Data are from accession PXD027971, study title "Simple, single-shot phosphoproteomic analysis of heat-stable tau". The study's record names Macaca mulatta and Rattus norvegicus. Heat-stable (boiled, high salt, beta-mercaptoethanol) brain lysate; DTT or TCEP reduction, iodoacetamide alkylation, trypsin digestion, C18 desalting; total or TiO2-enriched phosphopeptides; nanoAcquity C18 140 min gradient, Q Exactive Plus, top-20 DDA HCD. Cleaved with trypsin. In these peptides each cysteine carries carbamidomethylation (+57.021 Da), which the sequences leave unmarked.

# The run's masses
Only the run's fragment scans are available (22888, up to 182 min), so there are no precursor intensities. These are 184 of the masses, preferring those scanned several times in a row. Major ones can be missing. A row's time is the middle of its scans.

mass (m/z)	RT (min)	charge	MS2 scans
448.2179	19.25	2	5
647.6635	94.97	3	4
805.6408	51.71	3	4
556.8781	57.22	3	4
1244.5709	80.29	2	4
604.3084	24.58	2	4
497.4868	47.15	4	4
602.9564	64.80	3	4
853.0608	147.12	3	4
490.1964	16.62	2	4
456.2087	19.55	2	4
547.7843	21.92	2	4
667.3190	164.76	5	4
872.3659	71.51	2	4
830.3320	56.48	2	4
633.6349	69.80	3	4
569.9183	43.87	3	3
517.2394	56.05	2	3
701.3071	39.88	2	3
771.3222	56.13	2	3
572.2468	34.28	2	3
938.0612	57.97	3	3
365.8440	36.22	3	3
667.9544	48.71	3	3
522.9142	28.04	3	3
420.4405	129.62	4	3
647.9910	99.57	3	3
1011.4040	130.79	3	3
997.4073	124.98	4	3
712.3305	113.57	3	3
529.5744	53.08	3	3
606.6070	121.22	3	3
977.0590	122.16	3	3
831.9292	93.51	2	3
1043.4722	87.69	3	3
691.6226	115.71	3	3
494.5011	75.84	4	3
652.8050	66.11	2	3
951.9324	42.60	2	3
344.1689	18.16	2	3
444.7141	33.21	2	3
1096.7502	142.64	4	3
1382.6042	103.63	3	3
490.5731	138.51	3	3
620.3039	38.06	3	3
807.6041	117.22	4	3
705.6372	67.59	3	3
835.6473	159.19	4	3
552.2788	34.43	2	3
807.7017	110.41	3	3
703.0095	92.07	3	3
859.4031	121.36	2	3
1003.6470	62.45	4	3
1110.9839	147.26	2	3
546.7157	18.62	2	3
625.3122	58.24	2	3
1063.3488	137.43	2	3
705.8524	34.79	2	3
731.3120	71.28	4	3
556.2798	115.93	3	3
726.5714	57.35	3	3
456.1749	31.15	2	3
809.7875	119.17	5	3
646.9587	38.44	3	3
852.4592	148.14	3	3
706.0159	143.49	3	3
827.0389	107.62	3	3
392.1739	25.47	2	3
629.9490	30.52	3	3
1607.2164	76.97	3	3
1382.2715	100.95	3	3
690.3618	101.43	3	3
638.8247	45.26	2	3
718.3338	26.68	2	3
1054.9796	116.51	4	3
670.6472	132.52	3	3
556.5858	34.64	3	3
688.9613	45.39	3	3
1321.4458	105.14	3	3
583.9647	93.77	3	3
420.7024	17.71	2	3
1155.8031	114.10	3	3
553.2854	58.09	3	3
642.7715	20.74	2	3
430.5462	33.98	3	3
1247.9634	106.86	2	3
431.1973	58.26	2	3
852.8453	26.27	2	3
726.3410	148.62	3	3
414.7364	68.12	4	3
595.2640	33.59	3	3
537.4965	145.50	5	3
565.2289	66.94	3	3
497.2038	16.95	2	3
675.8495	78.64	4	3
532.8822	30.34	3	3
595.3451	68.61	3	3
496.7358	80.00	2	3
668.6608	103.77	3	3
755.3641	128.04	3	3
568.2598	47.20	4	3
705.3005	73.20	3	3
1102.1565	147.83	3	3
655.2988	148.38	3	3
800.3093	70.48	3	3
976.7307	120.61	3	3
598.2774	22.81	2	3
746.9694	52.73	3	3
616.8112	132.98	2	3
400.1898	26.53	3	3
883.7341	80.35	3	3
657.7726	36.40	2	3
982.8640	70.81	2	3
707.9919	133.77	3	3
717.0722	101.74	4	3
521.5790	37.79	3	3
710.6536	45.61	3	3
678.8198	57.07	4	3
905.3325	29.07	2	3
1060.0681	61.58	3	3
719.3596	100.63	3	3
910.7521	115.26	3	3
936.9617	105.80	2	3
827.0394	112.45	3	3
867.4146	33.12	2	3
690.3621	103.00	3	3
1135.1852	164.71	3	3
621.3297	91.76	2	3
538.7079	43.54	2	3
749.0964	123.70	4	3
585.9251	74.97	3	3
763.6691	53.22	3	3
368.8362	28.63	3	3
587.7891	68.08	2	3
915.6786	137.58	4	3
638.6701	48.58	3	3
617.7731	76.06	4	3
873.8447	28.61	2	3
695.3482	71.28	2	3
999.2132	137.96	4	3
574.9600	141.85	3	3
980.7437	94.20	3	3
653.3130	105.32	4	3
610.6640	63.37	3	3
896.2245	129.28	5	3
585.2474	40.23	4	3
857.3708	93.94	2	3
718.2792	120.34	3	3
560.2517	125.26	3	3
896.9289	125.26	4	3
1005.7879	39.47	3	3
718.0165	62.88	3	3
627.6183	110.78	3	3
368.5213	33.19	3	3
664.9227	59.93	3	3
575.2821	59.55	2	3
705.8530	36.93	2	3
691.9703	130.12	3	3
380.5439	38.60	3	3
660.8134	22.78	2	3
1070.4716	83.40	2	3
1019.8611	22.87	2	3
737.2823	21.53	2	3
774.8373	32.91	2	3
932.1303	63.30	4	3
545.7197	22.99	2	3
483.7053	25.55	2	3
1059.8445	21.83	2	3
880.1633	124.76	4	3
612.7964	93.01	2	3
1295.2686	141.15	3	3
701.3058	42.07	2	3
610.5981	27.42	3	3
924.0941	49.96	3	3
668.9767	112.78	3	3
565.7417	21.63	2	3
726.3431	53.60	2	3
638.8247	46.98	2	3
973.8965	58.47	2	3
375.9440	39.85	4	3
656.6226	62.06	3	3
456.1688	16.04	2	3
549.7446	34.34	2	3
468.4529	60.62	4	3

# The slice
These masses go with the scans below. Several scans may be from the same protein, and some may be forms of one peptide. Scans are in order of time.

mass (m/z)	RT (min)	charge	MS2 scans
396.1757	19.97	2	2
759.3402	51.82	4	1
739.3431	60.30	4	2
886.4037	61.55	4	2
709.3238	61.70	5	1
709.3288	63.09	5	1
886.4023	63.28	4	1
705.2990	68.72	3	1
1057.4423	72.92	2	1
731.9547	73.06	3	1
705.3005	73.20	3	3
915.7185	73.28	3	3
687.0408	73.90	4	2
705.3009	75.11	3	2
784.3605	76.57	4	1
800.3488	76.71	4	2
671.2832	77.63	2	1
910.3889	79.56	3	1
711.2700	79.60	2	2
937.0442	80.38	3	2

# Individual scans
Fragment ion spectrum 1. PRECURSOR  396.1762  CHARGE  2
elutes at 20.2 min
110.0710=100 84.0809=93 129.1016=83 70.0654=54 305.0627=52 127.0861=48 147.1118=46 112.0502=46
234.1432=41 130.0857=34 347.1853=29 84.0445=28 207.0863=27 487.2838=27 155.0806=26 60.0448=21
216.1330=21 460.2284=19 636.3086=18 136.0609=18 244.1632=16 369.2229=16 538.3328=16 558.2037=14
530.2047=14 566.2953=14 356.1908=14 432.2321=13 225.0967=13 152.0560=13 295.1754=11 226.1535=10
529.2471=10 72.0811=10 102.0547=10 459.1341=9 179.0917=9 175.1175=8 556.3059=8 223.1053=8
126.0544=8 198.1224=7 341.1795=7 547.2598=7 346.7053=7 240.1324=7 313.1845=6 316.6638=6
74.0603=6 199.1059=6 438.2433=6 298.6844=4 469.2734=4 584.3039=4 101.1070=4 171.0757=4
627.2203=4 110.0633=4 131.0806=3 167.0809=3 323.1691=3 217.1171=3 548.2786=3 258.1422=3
Interpretation: HS(ph)PGVSK, probability 0.99
Peak assignments: S immonium 60.04; P immonium 70.07; V immonium 72.08; K-NH3 immonium 84.08; K immonium 101.11; H immonium 110.07; internal PG-CO 127.09; y1-H2O 129.10; y1-NH3 130.09; y1 147.11; internal PG 155.08; b2-H3PO4 207.09; y2-H2O 216.13; y2-NH3 217.12; y2 234.14; b2 305.06; internal PGVS 341.18; precursor-H3PO4++ 347.19; b4 459.13; b5-H3PO4 460.23; y5-H2O 469.27; y5 487.28; a5 530.20; b6-H3PO4 547.26; y6-H3PO4 556.31; b5 558.20; b6-H2O 627.22

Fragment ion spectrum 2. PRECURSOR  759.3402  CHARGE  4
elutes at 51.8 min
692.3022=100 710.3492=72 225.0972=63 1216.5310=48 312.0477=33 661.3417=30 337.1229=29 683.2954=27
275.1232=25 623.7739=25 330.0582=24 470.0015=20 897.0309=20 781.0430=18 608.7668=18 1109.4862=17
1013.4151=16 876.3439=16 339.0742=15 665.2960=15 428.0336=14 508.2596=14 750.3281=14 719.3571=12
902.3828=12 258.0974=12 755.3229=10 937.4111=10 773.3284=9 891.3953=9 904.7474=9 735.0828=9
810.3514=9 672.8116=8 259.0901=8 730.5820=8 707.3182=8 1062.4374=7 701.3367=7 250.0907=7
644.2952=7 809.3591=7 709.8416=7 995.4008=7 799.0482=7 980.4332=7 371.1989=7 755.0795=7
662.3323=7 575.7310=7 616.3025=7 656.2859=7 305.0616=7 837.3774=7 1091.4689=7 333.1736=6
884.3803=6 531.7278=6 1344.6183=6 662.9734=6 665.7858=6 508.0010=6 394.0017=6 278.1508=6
Interpretation: HSPGVS(ph)KEDSEEQTVKPGPEEGTSEEGK, probability 0.45 / HS(ph)PGVSKEDSEEQTVKPGPEEGTSEEGK, probability 0.40
Same sequence; the site is what is uncertain.
Peak assignments under the best match: b2 225.10; y5++ 275.12; y3 333.17; y10++ 531.73; y12++ 608.77; y18+++ 644.30; y13++ 672.81; y7 707.32; precursor-NH3++++ 755.08; b7-H2O 755.32; b7 773.33; b8 902.38; y26+++ 937.41; y10 1062.44; b20-NH3++ 1091.47; y12 1216.53; y13 1344.62

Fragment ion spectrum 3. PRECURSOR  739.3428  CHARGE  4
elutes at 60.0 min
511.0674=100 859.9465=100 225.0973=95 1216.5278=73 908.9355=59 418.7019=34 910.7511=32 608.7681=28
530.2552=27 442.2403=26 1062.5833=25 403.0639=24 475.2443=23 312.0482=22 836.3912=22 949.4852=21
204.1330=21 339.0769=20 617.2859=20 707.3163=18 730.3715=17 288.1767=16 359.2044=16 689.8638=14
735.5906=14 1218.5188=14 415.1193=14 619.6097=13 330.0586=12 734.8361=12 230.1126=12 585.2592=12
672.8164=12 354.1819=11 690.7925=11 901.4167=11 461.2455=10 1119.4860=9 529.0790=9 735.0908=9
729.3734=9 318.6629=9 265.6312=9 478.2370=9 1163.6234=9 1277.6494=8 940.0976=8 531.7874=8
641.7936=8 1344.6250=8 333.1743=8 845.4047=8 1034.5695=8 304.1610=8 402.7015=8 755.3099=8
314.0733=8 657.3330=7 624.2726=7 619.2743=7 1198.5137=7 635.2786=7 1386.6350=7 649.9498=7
Interpretation: HSPGVSKEDSEEQTVKPGPEEGTSEEGK, probability 0.90
Peak assignments: y2 204.13; b2 225.10; y3 333.17; b8-H2O++ 402.70; b5 478.24; y12++ 608.77; y13++ 672.82; y7 707.32; precursor-H2O++++ 734.84; precursor-NH3++++ 735.09; y17++ 901.42; y26+++ 910.75; y11 1119.49; y12-H2O 1198.51; y12 1216.53; y13 1344.63

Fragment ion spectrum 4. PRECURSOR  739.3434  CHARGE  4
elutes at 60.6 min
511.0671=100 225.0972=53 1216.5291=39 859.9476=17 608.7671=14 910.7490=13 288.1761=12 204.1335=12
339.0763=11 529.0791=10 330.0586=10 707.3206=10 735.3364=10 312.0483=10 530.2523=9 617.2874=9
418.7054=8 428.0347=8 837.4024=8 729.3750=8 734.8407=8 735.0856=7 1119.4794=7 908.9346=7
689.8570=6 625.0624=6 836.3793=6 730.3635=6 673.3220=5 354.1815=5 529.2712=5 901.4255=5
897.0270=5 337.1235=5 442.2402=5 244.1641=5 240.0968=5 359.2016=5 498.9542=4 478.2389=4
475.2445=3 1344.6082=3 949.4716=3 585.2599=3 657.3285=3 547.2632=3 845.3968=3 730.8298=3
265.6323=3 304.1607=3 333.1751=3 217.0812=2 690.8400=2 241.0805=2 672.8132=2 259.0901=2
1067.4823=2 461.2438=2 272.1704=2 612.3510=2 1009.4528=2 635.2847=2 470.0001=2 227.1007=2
Same precursor as scan 3. Recurring here: that scan's y7, y11, y12, y12++, y13, y13++, y17++ and y26+++.
Interpretation: HSPGVSKEDSEEQTVKPGPEEGTSEEGK, probability 0.90
Peak assignments: y2 204.13; b2 225.10; y3 333.18; b5 478.24; b6-H2O 547.26; y12++ 608.77; y13++ 672.81; y19+++ 673.32; y7 707.32; precursor-H2O++++ 734.84; precursor-NH3++++ 735.09; precursor-NH3++++ 13C 735.34; y17++ 901.43; y26+++ 910.75; y19++ 1009.45; y11 1119.48; y12 1216.53; y13 1344.61

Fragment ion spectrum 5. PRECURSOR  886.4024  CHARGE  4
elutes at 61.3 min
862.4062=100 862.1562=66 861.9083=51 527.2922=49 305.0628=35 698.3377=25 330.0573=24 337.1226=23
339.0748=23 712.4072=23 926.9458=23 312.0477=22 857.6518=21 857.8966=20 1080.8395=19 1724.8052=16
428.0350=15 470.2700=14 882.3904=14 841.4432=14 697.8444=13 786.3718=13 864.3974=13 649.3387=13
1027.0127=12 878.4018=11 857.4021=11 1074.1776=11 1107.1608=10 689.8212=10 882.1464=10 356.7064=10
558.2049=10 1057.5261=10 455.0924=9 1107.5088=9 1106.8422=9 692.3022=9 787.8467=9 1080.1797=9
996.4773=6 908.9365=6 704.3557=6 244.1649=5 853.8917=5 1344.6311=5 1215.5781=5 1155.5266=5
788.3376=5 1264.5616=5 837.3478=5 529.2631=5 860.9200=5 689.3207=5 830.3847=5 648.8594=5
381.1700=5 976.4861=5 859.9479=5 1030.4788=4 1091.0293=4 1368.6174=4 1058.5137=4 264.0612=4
Interpretation: HS(ph)PGVSKEDSEEQTVKPGPEEGTSEEGKGPPTR, probability 0.90
Peak assignments: b2 305.06; y7++ 356.71; y4 470.27; y5 527.29; y10++ 529.26; b5 558.20; y7 712.41; y8 841.44; y17-H2O++ 853.89; precursor-H3PO4++++ 861.91; precursor-H3PO4++++ 13C 862.16; precursor-H3PO4++++ 13C2 862.41; precursor-NH3++++ 882.15; precursor-NH3++++ 13C 882.39; y18++ 926.95; y19++ 976.49; y20++ 1027.01; y10 1057.53; y31+++ 1080.18; y21++ 1091.03; y12 1215.58; y13 1344.63; y17 1724.81

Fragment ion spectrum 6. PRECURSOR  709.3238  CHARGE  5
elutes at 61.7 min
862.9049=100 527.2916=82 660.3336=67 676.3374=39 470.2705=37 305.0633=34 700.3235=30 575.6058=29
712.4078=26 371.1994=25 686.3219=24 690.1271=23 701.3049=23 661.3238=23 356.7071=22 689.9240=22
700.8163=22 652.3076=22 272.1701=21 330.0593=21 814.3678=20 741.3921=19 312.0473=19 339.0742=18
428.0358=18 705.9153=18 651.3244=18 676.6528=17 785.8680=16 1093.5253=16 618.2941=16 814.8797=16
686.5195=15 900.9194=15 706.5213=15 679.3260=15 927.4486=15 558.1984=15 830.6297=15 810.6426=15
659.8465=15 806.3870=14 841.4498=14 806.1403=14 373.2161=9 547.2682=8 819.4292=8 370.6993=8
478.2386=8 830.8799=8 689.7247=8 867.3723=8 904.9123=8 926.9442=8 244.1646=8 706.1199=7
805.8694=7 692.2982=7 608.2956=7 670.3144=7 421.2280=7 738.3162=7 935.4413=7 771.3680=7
The same neutral mass as scan 5, at another charge and at about the same time. The peaks in common include that scan's b2, y4, y5, y7, y7++, y8 and y18++.
Interpretation: HS(ph)PGVSKEDSEEQTVKPGPEEGTSEEGKGPPTR, probability 0.60 / HSPGVS(ph)KEDSEEQTVKPGPEEGTSEEGKGPPTR, probability 0.20 / HSPGVSKEDS(ph)EEQTVKPGPEEGTSEEGKGPPTR, probability 0.10
Same sequence; the site is what is uncertain.
Peak assignments under the best match: b2 305.06; y7++ 356.71; y3 373.22; y8++ 421.23; y4 470.27; y5 527.29; y17+++ 575.61; y12++ 608.30; y19+++ 651.32; precursor-H3PO4^5 689.72; precursor-H3PO4^5 13C 689.92; precursor-H3PO4^5 13C2 690.13; precursor-NH3^5 705.92; precursor-NH3^5 13C 706.12; y7 712.41; y15++ 785.87; y16-NH3++ 805.87; y8 841.45; y17++ 862.90; y18++ 926.94; y18++ 13C 927.45

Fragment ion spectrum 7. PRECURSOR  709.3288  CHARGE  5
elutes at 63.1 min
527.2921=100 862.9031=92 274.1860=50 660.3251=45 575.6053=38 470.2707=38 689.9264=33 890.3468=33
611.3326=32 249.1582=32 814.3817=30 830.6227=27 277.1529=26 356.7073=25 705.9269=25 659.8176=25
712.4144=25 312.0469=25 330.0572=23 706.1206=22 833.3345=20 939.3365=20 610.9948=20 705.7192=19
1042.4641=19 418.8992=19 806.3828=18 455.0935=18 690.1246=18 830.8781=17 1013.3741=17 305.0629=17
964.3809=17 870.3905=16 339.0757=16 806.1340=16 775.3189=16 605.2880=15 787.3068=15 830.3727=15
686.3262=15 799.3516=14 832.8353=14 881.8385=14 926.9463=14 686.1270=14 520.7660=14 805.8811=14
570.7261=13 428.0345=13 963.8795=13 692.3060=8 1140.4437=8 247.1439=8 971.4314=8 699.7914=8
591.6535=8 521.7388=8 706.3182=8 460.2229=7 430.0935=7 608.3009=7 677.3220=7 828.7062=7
Same neutral mass as scan 5, at another charge, but 2 min later. Shared peaks include that scan's b2, y4, y5, y7, y7++ and y18++.
Interpretation: HS(ph)PGVSKEDSEEQTVKPGPEEGTSEEGKGPPTR, probability 0.85
Peak assignments: b2 305.06; y7++ 356.71; b5-H3PO4 460.22; y4 470.27; y5 527.29; y17+++ 575.61; y12++ 608.30; precursor-H2O^5 705.72; y7 712.41; b14-H2O++ 787.31; y16++ 814.38; y17++ 862.90; y18++ 926.95

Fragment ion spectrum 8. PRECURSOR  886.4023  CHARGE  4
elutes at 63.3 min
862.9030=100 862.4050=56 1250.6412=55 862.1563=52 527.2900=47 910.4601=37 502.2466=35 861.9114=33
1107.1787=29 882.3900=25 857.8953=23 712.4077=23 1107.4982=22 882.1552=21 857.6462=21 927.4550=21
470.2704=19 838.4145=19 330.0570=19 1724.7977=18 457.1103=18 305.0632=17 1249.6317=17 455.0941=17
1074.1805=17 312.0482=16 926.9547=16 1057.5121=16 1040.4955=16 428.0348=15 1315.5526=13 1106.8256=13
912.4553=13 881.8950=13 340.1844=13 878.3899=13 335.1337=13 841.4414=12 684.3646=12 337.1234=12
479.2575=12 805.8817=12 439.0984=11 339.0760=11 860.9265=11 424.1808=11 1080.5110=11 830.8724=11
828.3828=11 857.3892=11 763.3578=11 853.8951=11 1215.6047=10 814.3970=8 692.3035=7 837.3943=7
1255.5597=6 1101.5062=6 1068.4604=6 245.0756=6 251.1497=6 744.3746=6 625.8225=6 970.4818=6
The same precursor as scan 5, but 2 min later. Recurring here: that scan's y4, y5, y7, y8, y10, y12, y17 and y18++.
Interpretation: HS(ph)PGVSKEDSEEQTVKPGPEEGTSEEGKGPPTR, probability 0.85
Peak assignments: b2 305.06; y4 470.27; y5 527.29; y7 712.41; y8 841.44; y17-H2O++ 853.90; precursor-H3PO4++++ 861.91; precursor-H3PO4++++ 13C 862.16; precursor-H3PO4++++ 13C2 862.41; y17++ 862.90; precursor-H2O++++ 881.90; precursor-NH3++++ 882.16; y18++ 926.95; y18++ 13C 927.46; y9 970.48; y10-NH3 1040.50; y10 1057.51; y12 1215.60; y17 1724.80

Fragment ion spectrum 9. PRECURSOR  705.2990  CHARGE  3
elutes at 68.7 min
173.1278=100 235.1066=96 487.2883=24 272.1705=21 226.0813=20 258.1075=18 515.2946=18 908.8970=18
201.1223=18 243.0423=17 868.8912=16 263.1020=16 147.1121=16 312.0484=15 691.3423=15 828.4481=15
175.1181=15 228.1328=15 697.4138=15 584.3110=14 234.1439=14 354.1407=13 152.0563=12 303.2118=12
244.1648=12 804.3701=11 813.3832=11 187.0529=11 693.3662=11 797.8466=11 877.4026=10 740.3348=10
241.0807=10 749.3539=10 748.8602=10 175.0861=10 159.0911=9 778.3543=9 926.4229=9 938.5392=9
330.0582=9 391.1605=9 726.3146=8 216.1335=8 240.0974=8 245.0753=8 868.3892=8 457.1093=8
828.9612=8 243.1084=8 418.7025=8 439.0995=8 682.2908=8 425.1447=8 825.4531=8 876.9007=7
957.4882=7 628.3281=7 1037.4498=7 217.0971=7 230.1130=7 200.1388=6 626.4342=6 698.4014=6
Relative to scan 1, this peptide measures about 1322.54 Da heavier. The peaks in common include scan 1's y1, y2 and y5.
Interpretation: DFQEDSWGETKHS(ph)PGVSK, probability 0.80 / DFQEDS(ph)WGETKHSPGVSK, probability 0.05
Same sequence; the site is what is uncertain.
Peak assignments under the best match: y1 147.11; W immonium 159.09; y2-H2O 216.13; y2 234.14; a2 235.11; b2 263.10; b3 391.16; y5 487.29; y13-H3PO4++ 691.34; y7-H3PO4 693.37; y13++ 740.33; y14-H3PO4++ 748.86; y14++ 797.85; y15-H3PO4++ 813.38; y16-H3PO4++ 877.40

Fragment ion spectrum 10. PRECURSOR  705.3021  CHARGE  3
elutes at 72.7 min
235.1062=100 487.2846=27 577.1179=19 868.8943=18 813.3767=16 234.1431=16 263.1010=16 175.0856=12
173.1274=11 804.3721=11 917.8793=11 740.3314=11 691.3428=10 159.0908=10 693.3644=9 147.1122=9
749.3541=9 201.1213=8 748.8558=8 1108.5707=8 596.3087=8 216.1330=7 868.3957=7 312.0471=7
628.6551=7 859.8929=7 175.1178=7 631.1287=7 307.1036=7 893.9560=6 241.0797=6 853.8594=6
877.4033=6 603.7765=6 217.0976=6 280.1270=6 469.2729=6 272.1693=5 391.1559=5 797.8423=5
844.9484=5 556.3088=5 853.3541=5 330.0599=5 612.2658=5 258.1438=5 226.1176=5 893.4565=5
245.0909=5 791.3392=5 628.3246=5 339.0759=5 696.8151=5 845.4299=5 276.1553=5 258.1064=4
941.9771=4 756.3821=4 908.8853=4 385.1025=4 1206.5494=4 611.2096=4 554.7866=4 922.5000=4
Against scan 1, the neutral mass is about 1322.55 Da heavier. Recurring here: scan 1's y1, y2 and y5.
Interpretation: DFQEDSWGETKHS(ph)PGVSK, probability 0.99
Peak assignments: y1 147.11; W immonium 159.09; y2-H2O 216.13; y2 234.14; a2 235.11; b2-H2O 245.09; internal QE 258.11; b2 263.10; b3 391.16; y5-H2O 469.27; y5 487.28; y11-H3PO4++ 554.79; y6-H3PO4 556.31; y11++ 603.78; y13-H3PO4++ 691.34; y7-H3PO4 693.36; y12++ 696.82; y13++ 740.33; y14-H3PO4++ 748.86; y14-H3PO4++ 13C 749.35; y7 791.34; y14++ 797.84; y15-H3PO4++ 813.38; y15-H2O++ 853.35; y15-NH3++ 853.86; y16-H3PO4++ 877.40; y16-NH3++ 917.88; y9-H3PO4 922.50; y11-H3PO4 1108.57; y11 1206.55

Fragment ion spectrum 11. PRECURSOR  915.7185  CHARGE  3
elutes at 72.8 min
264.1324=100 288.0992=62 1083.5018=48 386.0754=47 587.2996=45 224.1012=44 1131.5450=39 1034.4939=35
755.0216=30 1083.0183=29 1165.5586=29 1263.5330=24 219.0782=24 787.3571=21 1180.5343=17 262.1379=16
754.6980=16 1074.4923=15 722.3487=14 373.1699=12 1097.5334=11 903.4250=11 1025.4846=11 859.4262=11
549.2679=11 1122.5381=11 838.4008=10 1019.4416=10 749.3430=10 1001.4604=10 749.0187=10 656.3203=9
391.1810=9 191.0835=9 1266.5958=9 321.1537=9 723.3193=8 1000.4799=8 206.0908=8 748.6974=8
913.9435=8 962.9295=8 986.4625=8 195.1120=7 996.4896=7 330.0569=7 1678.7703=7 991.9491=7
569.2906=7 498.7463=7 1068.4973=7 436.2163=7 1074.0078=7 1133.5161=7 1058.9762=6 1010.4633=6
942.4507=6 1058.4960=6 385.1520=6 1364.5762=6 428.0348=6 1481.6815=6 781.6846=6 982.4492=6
Interpretation: M(ox)AS(ph)PPPSGPPSAAHTPFHQS(ph)PVEDK, probability 0.99
Peak assignments: a2 191.08; internal PP 195.11; b2 219.08; y2 262.14; b3-H3PO4 288.10; y3-H2O 373.17; b4-H3PO4 385.15; b3 386.08; y3 391.18; internal PPPSG 436.22; y5-H2O 569.29; y5 587.30; y6-H3PO4 656.32; y22+++ 787.36; y17-H3PO4++ 913.94; y18-H3PO4++ 942.45; y17++ 962.93; y20-H3PO4++ 1034.49; y9-H3PO4 1068.50; y21-H3PO4++ 1083.02; y22-H3PO4++ 1131.55; y10-H3PO4 1165.56; y22++ 1180.53; y10 1263.53; y11-H3PO4 1266.60; y11 1364.58; b16-H3PO4 1481.68

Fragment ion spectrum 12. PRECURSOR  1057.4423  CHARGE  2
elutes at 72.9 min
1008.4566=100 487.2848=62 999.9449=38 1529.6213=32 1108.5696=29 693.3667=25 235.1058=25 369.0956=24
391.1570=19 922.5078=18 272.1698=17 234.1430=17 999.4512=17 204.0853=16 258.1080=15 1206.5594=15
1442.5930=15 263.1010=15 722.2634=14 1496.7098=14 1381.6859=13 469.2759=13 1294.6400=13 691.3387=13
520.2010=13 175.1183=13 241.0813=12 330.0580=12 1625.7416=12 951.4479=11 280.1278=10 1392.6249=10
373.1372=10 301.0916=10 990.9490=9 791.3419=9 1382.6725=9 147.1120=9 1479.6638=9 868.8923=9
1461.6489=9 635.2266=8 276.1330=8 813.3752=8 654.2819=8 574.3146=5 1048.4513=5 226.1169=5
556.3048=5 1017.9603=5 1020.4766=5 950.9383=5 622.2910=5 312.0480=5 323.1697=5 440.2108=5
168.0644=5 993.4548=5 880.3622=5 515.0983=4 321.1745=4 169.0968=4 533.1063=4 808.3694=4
Same neutral mass as scan 10, in a different charge state and at about the same time. Recurring here: scan 10's b2, b3, y1, y2, y5, y7 and y11.
Interpretation: DFQEDSWGETKHS(ph)PGVSK, probability 0.99
Peak assignments: y1 147.11; y2 234.14; a2 235.11; internal QE 258.11; b2 263.10; internal FQ 276.13; b3 391.16; y5-H2O 469.28; y5 487.28; b4 520.20; y6-H3PO4 556.30; b5 635.23; y6 654.28; y13-H3PO4++ 691.34; y7-H3PO4 693.37; b6 722.26; y7 791.34; y15-H3PO4++ 813.38; y9-H3PO4 922.51; y17-H3PO4++ 950.94; y17-H3PO4++ 13C 951.45; precursor-H3PO4++ 1008.46; y9 1020.48; y11-H3PO4 1108.57; y11 1206.56; y12-H3PO4 1294.64; y13-H3PO4 1381.69; y12 1392.62; b12-H2O 1442.59; y13-H2O 1461.65; y13 1479.66; y14-H3PO4 1496.71; b13-H3PO4 1529.62; y15-H3PO4 1625.74

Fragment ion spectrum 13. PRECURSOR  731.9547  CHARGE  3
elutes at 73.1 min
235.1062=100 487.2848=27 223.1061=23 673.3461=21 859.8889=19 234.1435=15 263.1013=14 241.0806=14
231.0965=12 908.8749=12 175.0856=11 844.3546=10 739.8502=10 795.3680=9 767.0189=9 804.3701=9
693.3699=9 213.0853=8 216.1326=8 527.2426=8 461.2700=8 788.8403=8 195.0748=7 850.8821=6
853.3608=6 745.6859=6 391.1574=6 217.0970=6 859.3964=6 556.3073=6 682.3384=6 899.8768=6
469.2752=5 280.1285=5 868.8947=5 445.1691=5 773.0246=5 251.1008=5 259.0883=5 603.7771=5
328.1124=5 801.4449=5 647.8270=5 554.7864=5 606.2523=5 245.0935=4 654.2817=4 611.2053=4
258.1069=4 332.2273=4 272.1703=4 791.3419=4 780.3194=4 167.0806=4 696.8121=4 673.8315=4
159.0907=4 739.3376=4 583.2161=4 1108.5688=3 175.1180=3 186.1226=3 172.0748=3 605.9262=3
Compared with scan 10, the neutral mass is about 79.96 Da heavier. Shared peaks include scan 10's b2, b3, y2, y5, y7, y11++ and y12++. Shifted by that mass, divided by the ion's charge: scan 10's y13++ to 780.32.
Interpretation: DFQEDS(ph)WGETKHS(ph)PGVSK, probability 0.99
Peak assignments: W immonium 159.09; internal ET-H2O 213.09; y2-H2O 216.13; internal ET 231.10; y2 234.14; a2 235.11; b2-H2O 245.09; internal QE 258.11; b2 263.10; b3 391.16; y5-H2O 469.28; y5 487.28; y11-H3PO4++ 554.79; y6-H3PO4 556.31; y11++ 603.78; y12-H3PO4++ 647.83; y6 654.28; y7-H3PO4 693.37; y12++ 696.81; y13++ 780.32; y14-H3PO4++ 788.84; y7 791.34; y15-H3PO4++ 853.36; y11-H3PO4 1108.57

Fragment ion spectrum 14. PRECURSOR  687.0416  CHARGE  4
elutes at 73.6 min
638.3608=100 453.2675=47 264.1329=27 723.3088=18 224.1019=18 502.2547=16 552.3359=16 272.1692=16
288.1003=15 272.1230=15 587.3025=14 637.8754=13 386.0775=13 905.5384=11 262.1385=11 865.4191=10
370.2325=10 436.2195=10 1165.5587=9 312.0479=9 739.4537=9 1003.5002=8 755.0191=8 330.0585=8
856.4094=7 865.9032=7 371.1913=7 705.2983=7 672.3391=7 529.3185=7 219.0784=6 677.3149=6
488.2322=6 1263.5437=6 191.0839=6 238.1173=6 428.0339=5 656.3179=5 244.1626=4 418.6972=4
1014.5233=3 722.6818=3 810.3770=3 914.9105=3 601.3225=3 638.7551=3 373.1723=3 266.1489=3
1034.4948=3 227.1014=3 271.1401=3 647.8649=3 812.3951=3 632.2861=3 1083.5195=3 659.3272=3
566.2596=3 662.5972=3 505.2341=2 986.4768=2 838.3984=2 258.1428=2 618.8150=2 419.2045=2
The same neutral mass as scan 11, in a different charge state. Recurring here: scan 11's b2, b3, y2, y5 and y10.
Interpretation: M(ox)AS(ph)PPPSGPPSAAHTPFHQS(ph)PVEDK, probability 0.90
Peak assignments: a2 191.08; b2 219.08; y2 262.14; b3-H3PO4 288.10; y3-H2O 373.17; b3 386.08; internal PPPSG 436.22; y5 587.30; y10++ 632.29; y6-H3PO4 656.32; b8-H3PO4 723.31; y21+++ 755.02; y16-H3PO4++ 865.42; y20-H3PO4++ 1034.49; y10-H3PO4 1165.56; y10 1263.54

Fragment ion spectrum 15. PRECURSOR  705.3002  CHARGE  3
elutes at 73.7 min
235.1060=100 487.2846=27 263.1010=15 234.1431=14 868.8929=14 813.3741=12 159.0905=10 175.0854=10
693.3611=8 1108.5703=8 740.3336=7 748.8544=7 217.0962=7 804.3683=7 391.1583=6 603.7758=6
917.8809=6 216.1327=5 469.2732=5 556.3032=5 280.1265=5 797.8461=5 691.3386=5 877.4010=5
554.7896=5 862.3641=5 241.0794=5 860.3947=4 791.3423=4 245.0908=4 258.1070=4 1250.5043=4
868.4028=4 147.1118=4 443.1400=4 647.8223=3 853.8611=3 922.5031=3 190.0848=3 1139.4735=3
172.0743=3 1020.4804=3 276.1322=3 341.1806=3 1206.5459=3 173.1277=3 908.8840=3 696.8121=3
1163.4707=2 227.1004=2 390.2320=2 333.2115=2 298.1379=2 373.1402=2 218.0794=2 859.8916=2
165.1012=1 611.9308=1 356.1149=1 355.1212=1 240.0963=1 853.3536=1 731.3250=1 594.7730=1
Same precursor as scan 10. The peaks in common include scan 10's y2, y5, y7, y11, y11++, y12++, y13++ and y14++.
Interpretation: DFQEDSWGETKHS(ph)PGVSK, probability 0.99
Peak assignments: y1 147.11; W immonium 159.09; y2-H2O 216.13; y2 234.14; a2 235.11; internal QE-H2O 240.10; b2-H2O 245.09; internal QE 258.11; b2 263.10; internal FQ 276.13; y3 333.21; internal PGVS 341.18; y4 390.23; b3 391.16; y5-H2O 469.27; y5 487.28; y11-H3PO4++ 554.79; y6-H3PO4 556.30; y11-H2O++ 594.77; y11++ 603.78; y12-H3PO4++ 647.82; y13-H3PO4++ 691.34; y7-H3PO4 693.36; y12++ 696.81; y13-H2O++ 731.33; y13++ 740.33; y14-H3PO4++ 748.85; y7 791.34; y14++ 797.85; y15-H3PO4++ 813.37; y15-H2O++ 853.35; y15++ 862.36; y16-H3PO4++ 877.40; y16-NH3++ 917.88; y9-H3PO4 922.50; y9 1020.48; y11-H3PO4 1108.57; y11 1206.55

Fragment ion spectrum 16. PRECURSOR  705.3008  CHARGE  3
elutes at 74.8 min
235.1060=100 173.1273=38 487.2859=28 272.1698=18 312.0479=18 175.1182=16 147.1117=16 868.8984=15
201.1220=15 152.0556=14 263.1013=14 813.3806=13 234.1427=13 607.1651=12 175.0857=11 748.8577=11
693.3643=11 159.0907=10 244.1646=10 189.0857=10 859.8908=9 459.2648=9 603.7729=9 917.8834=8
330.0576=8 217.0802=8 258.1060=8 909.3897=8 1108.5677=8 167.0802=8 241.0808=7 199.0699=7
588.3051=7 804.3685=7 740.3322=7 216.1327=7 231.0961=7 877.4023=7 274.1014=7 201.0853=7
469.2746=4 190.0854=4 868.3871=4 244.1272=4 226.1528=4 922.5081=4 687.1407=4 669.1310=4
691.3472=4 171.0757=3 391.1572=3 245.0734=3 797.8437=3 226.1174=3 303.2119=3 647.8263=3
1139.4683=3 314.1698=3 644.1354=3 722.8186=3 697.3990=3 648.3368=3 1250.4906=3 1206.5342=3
The same precursor as scan 15. Recurring here: that scan's b3, y1, y2, y5, y11, y11++, y13++ and y14++.
Interpretation: DFQEDSWGETKHS(ph)PGVSK, probability 0.95
Peak assignments: y1 147.11; W immonium 159.09; y2-H2O 216.13; internal ED-CO 217.08; internal GVS-H2O 226.12; internal ET 231.10; y2 234.14; a2 235.11; internal GVS 244.13; internal ED 245.07; internal QE 258.11; b2 263.10; b3 391.16; y5-H2O 469.27; y5 487.29; y11++ 603.77; y12-H3PO4++ 647.83; y13-H3PO4++ 691.35; y7-H3PO4 693.36; y13++ 740.33; y14-H3PO4++ 748.86; y14++ 797.84; y15-H3PO4++ 813.38; y16-H3PO4++ 877.40; y16-NH3++ 917.88; y9-H3PO4 922.51; y11-H3PO4 1108.57; y11 1206.53

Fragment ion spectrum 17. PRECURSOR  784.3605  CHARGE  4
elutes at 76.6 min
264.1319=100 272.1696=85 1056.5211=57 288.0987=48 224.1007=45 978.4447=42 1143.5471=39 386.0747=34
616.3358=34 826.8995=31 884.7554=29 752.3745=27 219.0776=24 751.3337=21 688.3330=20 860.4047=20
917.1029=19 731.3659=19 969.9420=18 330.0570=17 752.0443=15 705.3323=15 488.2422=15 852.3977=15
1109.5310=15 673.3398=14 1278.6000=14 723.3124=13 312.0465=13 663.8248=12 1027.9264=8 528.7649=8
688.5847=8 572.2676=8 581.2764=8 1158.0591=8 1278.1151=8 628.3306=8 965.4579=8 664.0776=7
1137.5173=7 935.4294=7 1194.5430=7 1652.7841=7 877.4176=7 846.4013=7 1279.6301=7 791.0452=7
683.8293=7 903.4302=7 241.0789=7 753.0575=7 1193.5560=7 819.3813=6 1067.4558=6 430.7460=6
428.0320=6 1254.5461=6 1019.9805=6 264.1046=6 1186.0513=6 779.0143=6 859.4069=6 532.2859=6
Relative to scan 14, this peptide measures about 389.28 Da heavier. Recurring here: that scan's b2 and b3. Moved by the same mass: scan 14's y10 to 1652.78 (y14 here).
Interpretation: M(ox)AS(ph)PPPSGPPSAAHTPFHQSPVEDKSEPR, probability 0.99
Peak assignments: b2 219.08; y2 272.17; b3-H3PO4 288.10; b3 386.07; y4 488.24; y9++ 528.76; y5 616.34; b8-H3PO4 723.31; y6 731.37; y22+++ 791.05; y14++ 826.90; y24+++ 852.40; y7 860.40; y15++ 877.42; y25+++ 884.76; y26+++ 917.10; y9 1056.52; y10 1143.55; y22++ 1186.05; y24++ 1278.12; y14 1652.78

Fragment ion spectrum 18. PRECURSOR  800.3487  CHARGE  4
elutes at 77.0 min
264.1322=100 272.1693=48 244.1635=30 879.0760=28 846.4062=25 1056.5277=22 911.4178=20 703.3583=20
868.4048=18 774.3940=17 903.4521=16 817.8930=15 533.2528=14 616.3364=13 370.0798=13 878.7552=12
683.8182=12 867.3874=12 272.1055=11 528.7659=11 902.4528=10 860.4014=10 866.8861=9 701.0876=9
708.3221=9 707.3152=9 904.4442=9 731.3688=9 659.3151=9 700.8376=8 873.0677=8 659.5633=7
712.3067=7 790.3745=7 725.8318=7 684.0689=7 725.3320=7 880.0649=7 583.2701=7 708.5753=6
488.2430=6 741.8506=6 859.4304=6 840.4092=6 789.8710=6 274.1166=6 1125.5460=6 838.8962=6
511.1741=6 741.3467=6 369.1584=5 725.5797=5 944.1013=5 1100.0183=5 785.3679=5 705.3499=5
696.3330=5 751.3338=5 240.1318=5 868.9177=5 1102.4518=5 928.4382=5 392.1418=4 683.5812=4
Compared with scan 17, the neutral mass is about 63.95 Da heavier. The peaks in common include scan 17's y2, y4, y5, y6, y7, y9 and y9++.
Interpretation: MAS(ph)PPPSGPPSAAHTPFHQS(ph)PVEDKSEPR, probability 0.85
Peak assignments: b3-H3PO4 272.11; y2 272.17; b4-H3PO4 369.16; b3 370.08; y4 488.24; y9++ 528.77; y5 616.34; b8-H3PO4 707.32; y6 731.37; y14-H3PO4++ 817.89; y7 860.40; y14++ 866.89; y14++ 13C 867.39; y15-H3PO4++ 868.40; y24+++ 879.08; y25+++ 911.42; y9 1056.53; y20-H3PO4++ 1100.02; y10-H3PO4 1125.55

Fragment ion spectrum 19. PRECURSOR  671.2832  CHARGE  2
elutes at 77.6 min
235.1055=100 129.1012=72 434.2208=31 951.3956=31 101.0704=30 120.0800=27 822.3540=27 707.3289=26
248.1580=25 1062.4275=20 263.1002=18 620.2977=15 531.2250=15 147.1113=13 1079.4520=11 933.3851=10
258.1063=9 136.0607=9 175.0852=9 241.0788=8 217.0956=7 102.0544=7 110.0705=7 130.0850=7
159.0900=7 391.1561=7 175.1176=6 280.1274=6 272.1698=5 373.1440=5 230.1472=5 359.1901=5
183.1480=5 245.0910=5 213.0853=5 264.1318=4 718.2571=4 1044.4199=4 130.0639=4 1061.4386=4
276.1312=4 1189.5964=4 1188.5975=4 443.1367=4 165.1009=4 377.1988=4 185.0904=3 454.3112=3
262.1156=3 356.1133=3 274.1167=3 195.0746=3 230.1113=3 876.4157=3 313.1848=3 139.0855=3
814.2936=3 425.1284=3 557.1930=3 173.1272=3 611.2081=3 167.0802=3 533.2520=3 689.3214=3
Compared with scan 12, the neutral mass is about 772.32 Da lighter. Shared peaks include scan 12's b2, b3 and y1. Moved by the same mass: scan 12's y9 to 248.16 (y2 here), y12 to 620.30 (y5 here), y13 to 707.33 (y6 here).
Interpretation: DFQEDSWGETK, probability 0.99
Peak assignments: Q immonium 101.07; E immonium 102.05; F immonium 120.08; y1-H2O 129.10; y1-NH3 130.09; y1 147.11; W immonium 159.09; internal QE-CO 230.11; y2-H2O 230.15; a2 235.11; b2-H2O 245.09; y2 248.16; internal QE 258.11; b2 263.10; internal SW 274.12; internal FQ 276.13; y3-H2O 359.19; b3-H2O 373.14; y3 377.20; b3 391.16; y4 434.22; y9-H2O++ 531.23; y5 620.30; y6-H2O 689.32; y6 707.33; y7 822.35; y8-H2O 933.39; y8 951.40; y9-H2O 1061.44; y9-NH3 1062.43; y9 1079.45

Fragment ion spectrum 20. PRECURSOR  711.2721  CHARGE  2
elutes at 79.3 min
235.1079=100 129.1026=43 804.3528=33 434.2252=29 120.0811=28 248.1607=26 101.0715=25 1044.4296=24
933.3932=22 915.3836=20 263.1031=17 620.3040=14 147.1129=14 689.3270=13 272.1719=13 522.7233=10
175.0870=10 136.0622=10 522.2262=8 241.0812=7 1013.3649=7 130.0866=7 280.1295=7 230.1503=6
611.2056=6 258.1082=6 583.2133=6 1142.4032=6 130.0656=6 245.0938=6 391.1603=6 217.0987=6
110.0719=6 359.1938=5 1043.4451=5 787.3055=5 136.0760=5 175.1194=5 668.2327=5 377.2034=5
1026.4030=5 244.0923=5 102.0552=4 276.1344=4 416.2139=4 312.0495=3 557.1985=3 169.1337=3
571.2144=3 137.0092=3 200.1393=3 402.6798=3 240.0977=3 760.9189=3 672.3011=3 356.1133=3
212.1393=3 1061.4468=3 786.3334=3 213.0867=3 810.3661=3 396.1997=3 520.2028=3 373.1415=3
Relative to scan 19, this peptide measures about 79.98 Da heavier. Shared peaks include that scan's b2, b3, y1, y2, y3, y4 and y5. Shifted by that mass: that scan's y6 to 787.31.
Interpretation: DFQEDS(ph)WGETK, probability 0.90
Peak assignments: Q immonium 101.07; E immonium 102.06; F immonium 120.08; y1-H2O 129.10; y1-NH3 130.09; y1 147.11; y2-H2O 230.15; a2 235.11; internal QE-H2O 240.10; b2-H2O 245.09; y2 248.16; internal QE 258.11; b2 263.10; internal FQ 276.13; y3-H2O 359.19; y3 377.20; b3 391.16; y7-H3PO4++ 402.68; y4-H2O 416.21; y4 434.23; b4 520.20; y9-H2O++ 571.21; y5 620.30; y6-H3PO4 689.33; y6 787.31; y7-H3PO4 804.35; y8-H3PO4 933.39; y8-H2O 1013.36; y9-H3PO4 1061.45; y9-NH3 1142.40

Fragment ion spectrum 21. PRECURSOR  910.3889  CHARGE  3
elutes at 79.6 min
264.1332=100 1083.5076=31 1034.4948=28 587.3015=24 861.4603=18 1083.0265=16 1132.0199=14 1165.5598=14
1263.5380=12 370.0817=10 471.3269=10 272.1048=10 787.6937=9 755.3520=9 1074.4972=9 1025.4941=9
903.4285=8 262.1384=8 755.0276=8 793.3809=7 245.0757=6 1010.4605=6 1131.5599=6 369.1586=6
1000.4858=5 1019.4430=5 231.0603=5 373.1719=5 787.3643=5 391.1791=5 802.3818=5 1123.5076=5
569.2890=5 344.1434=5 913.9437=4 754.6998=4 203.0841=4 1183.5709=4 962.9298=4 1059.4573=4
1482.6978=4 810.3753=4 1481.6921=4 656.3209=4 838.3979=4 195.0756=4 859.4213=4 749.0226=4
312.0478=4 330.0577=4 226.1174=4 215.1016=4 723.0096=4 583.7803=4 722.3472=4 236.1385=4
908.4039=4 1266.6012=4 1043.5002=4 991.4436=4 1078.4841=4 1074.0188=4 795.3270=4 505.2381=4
Compared with scan 11, the neutral mass is about 15.99 Da lighter. Recurring here: scan 11's y2, y3, y5, y10, y17++ and y22+++. Moved by the same mass: scan 11's b2 to 203.08, b3 to 370.08.
Interpretation: MAS(ph)PPPSGPPSAAHTPFHQS(ph)PVEDK, probability 0.95
Peak assignments: b2 203.08; internal ED 245.08; y2 262.14; b3-H3PO4 272.10; internal VED 344.14; b4-H3PO4 369.16; b3 370.08; y3-H2O 373.17; y3 391.18; y5-H2O 569.29; y5 587.30; y6-H3PO4 656.32; y22+++ 787.36; y22+++ 13C 787.69; y17-H3PO4++ 913.94; y17++ 962.93; y18++ 991.44; y20-H3PO4++ 1034.49; y21-H3PO4++ 1083.03; y21-NH3++ 1123.51; y21++ 1132.02; y10-H3PO4 1165.56; y10 1263.54; y11-H3PO4 1266.60

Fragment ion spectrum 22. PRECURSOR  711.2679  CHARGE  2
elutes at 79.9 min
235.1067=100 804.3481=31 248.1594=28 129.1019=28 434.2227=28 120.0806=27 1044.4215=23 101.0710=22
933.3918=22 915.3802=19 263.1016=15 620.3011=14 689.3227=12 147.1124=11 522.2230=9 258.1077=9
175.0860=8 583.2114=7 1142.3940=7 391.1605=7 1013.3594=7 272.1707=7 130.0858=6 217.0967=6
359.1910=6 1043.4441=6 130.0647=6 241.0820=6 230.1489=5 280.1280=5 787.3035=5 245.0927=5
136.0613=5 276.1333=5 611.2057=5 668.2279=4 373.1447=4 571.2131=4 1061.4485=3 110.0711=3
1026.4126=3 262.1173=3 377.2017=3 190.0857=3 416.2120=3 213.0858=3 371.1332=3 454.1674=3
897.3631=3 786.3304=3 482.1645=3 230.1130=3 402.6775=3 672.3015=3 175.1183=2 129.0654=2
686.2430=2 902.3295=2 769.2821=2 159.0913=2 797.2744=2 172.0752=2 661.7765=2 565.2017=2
Same precursor as scan 20. Recurring here: that scan's b2, b3, y1, y2, y3, y4, y5 and y6.
Interpretation: DFQEDS(ph)WGETK, probability 0.99
Peak assignments: Q immonium 101.07; F immonium 120.08; y1-H2O 129.10; y1-NH3 130.09; y1 147.11; W immonium 159.09; internal QE-CO 230.11; y2-H2O 230.15; a2 235.11; b2-H2O 245.09; y2 248.16; internal QE 258.11; b2 263.10; internal FQ 276.13; y3-H2O 359.19; y3 377.20; b3 391.16; y7-H3PO4++ 402.68; y4-H2O 416.21; y4 434.22; y9-H2O++ 571.21; y5 620.30; y6-H3PO4 689.32; y6-H2O 769.28; y6 787.30; y7-H3PO4 804.35; y7 902.33; y8-H3PO4 933.39; y8-H2O 1013.36; y9-H3PO4 1061.45; y9-NH3 1142.39

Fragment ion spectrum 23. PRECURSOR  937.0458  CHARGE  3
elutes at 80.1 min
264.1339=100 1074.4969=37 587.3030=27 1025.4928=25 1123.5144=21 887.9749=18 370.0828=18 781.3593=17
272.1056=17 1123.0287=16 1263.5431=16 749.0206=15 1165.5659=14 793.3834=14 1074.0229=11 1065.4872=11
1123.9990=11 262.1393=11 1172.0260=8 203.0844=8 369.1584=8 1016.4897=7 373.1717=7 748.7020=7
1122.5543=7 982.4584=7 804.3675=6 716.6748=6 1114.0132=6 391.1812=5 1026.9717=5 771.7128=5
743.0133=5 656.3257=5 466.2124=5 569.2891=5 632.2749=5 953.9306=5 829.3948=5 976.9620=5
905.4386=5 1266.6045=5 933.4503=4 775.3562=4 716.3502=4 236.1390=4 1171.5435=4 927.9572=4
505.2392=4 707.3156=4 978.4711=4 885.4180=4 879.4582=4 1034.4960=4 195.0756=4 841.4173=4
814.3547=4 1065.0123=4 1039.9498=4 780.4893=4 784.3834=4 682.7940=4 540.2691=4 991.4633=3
Against scan 21, the neutral mass is about 79.97 Da heavier. Recurring here: that scan's b2, b3, y2, y3, y5 and y10.
Interpretation: MAS(ph)PPPSGPPS(ph)AAHTPFHQS(ph)PVEDK, probability 0.95
Peak assignments: b2 203.08; y2 262.14; b3-H3PO4 272.11; b4-H3PO4 369.16; b3 370.08; y3-H2O 373.17; y3 391.18; b5-H3PO4 466.21; y5-H2O 569.29; y5 587.30; y10++ 632.27; y6-H3PO4 656.33; y11++ 682.79; b8-H3PO4 707.32; y7-H3PO4 784.38; b9-H3PO4 804.37; y17-H3PO4++ 953.93; y10-H3PO4 1165.57; y10 1263.54; y11-H3PO4 1266.60

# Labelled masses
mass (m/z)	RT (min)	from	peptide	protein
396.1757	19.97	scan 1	HS(ph)PGVSK	Map1a
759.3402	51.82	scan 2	HSPGVS(ph)KEDSEEQTVKPGPEEGTSEEGK (site uncertain)	Map1a
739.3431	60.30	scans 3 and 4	HSPGVSKEDSEEQTVKPGPEEGTSEEGK	Map1a
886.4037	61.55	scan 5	HS(ph)PGVSKEDSEEQTVKPGPEEGTSEEGKGPPTR	Map1a
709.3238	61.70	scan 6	HS(ph)PGVSKEDSEEQTVKPGPEEGTSEEGKGPPTR (site uncertain)	Map1a
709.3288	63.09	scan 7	HS(ph)PGVSKEDSEEQTVKPGPEEGTSEEGKGPPTR	Map1a
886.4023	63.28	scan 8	HS(ph)PGVSKEDSEEQTVKPGPEEGTSEEGKGPPTR	Map1a
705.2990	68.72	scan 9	DFQEDSWGETKHS(ph)PGVSK (site uncertain)	Map1a
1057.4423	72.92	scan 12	DFQEDSWGETKHS(ph)PGVSK	Map1a
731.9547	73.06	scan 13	DFQEDS(ph)WGETKHS(ph)PGVSK	Map1a
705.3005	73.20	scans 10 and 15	DFQEDSWGETKHS(ph)PGVSK	Map1a
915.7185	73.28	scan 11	M(ox)AS(ph)PPPSGPPSAAHTPFHQS(ph)PVEDK	Map1a
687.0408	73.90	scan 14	M(ox)AS(ph)PPPSGPPSAAHTPFHQS(ph)PVEDK	Map1a
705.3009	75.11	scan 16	DFQEDSWGETKHS(ph)PGVSK	Map1a
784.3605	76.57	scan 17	M(ox)AS(ph)PPPSGPPSAAHTPFHQSPVEDKSEPR	Map1a
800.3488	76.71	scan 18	MAS(ph)PPPSGPPSAAHTPFHQS(ph)PVEDKSEPR	Map1a
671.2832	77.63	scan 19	DFQEDSWGETK	Map1a
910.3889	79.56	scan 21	MAS(ph)PPPSGPPSAAHTPFHQS(ph)PVEDK	Map1a
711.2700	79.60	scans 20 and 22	DFQEDS(ph)WGETK	Map1a
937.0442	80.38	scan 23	MAS(ph)PPPSGPPS(ph)AAHTPFHQS(ph)PVEDK	Map1a

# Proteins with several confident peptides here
- Scans 1, 2, 3, 4, 5, 6, 7, 8, 9, 10, 11, 12, 13, 14, 15, 16, 17, 18, 19, 20, 21, 22 and 23: 7 peptides of Microtubule-associated protein 1A (Map1a, P34926, Rattus norvegicus). These scans cover residues 988-1060 of its 2774 residues.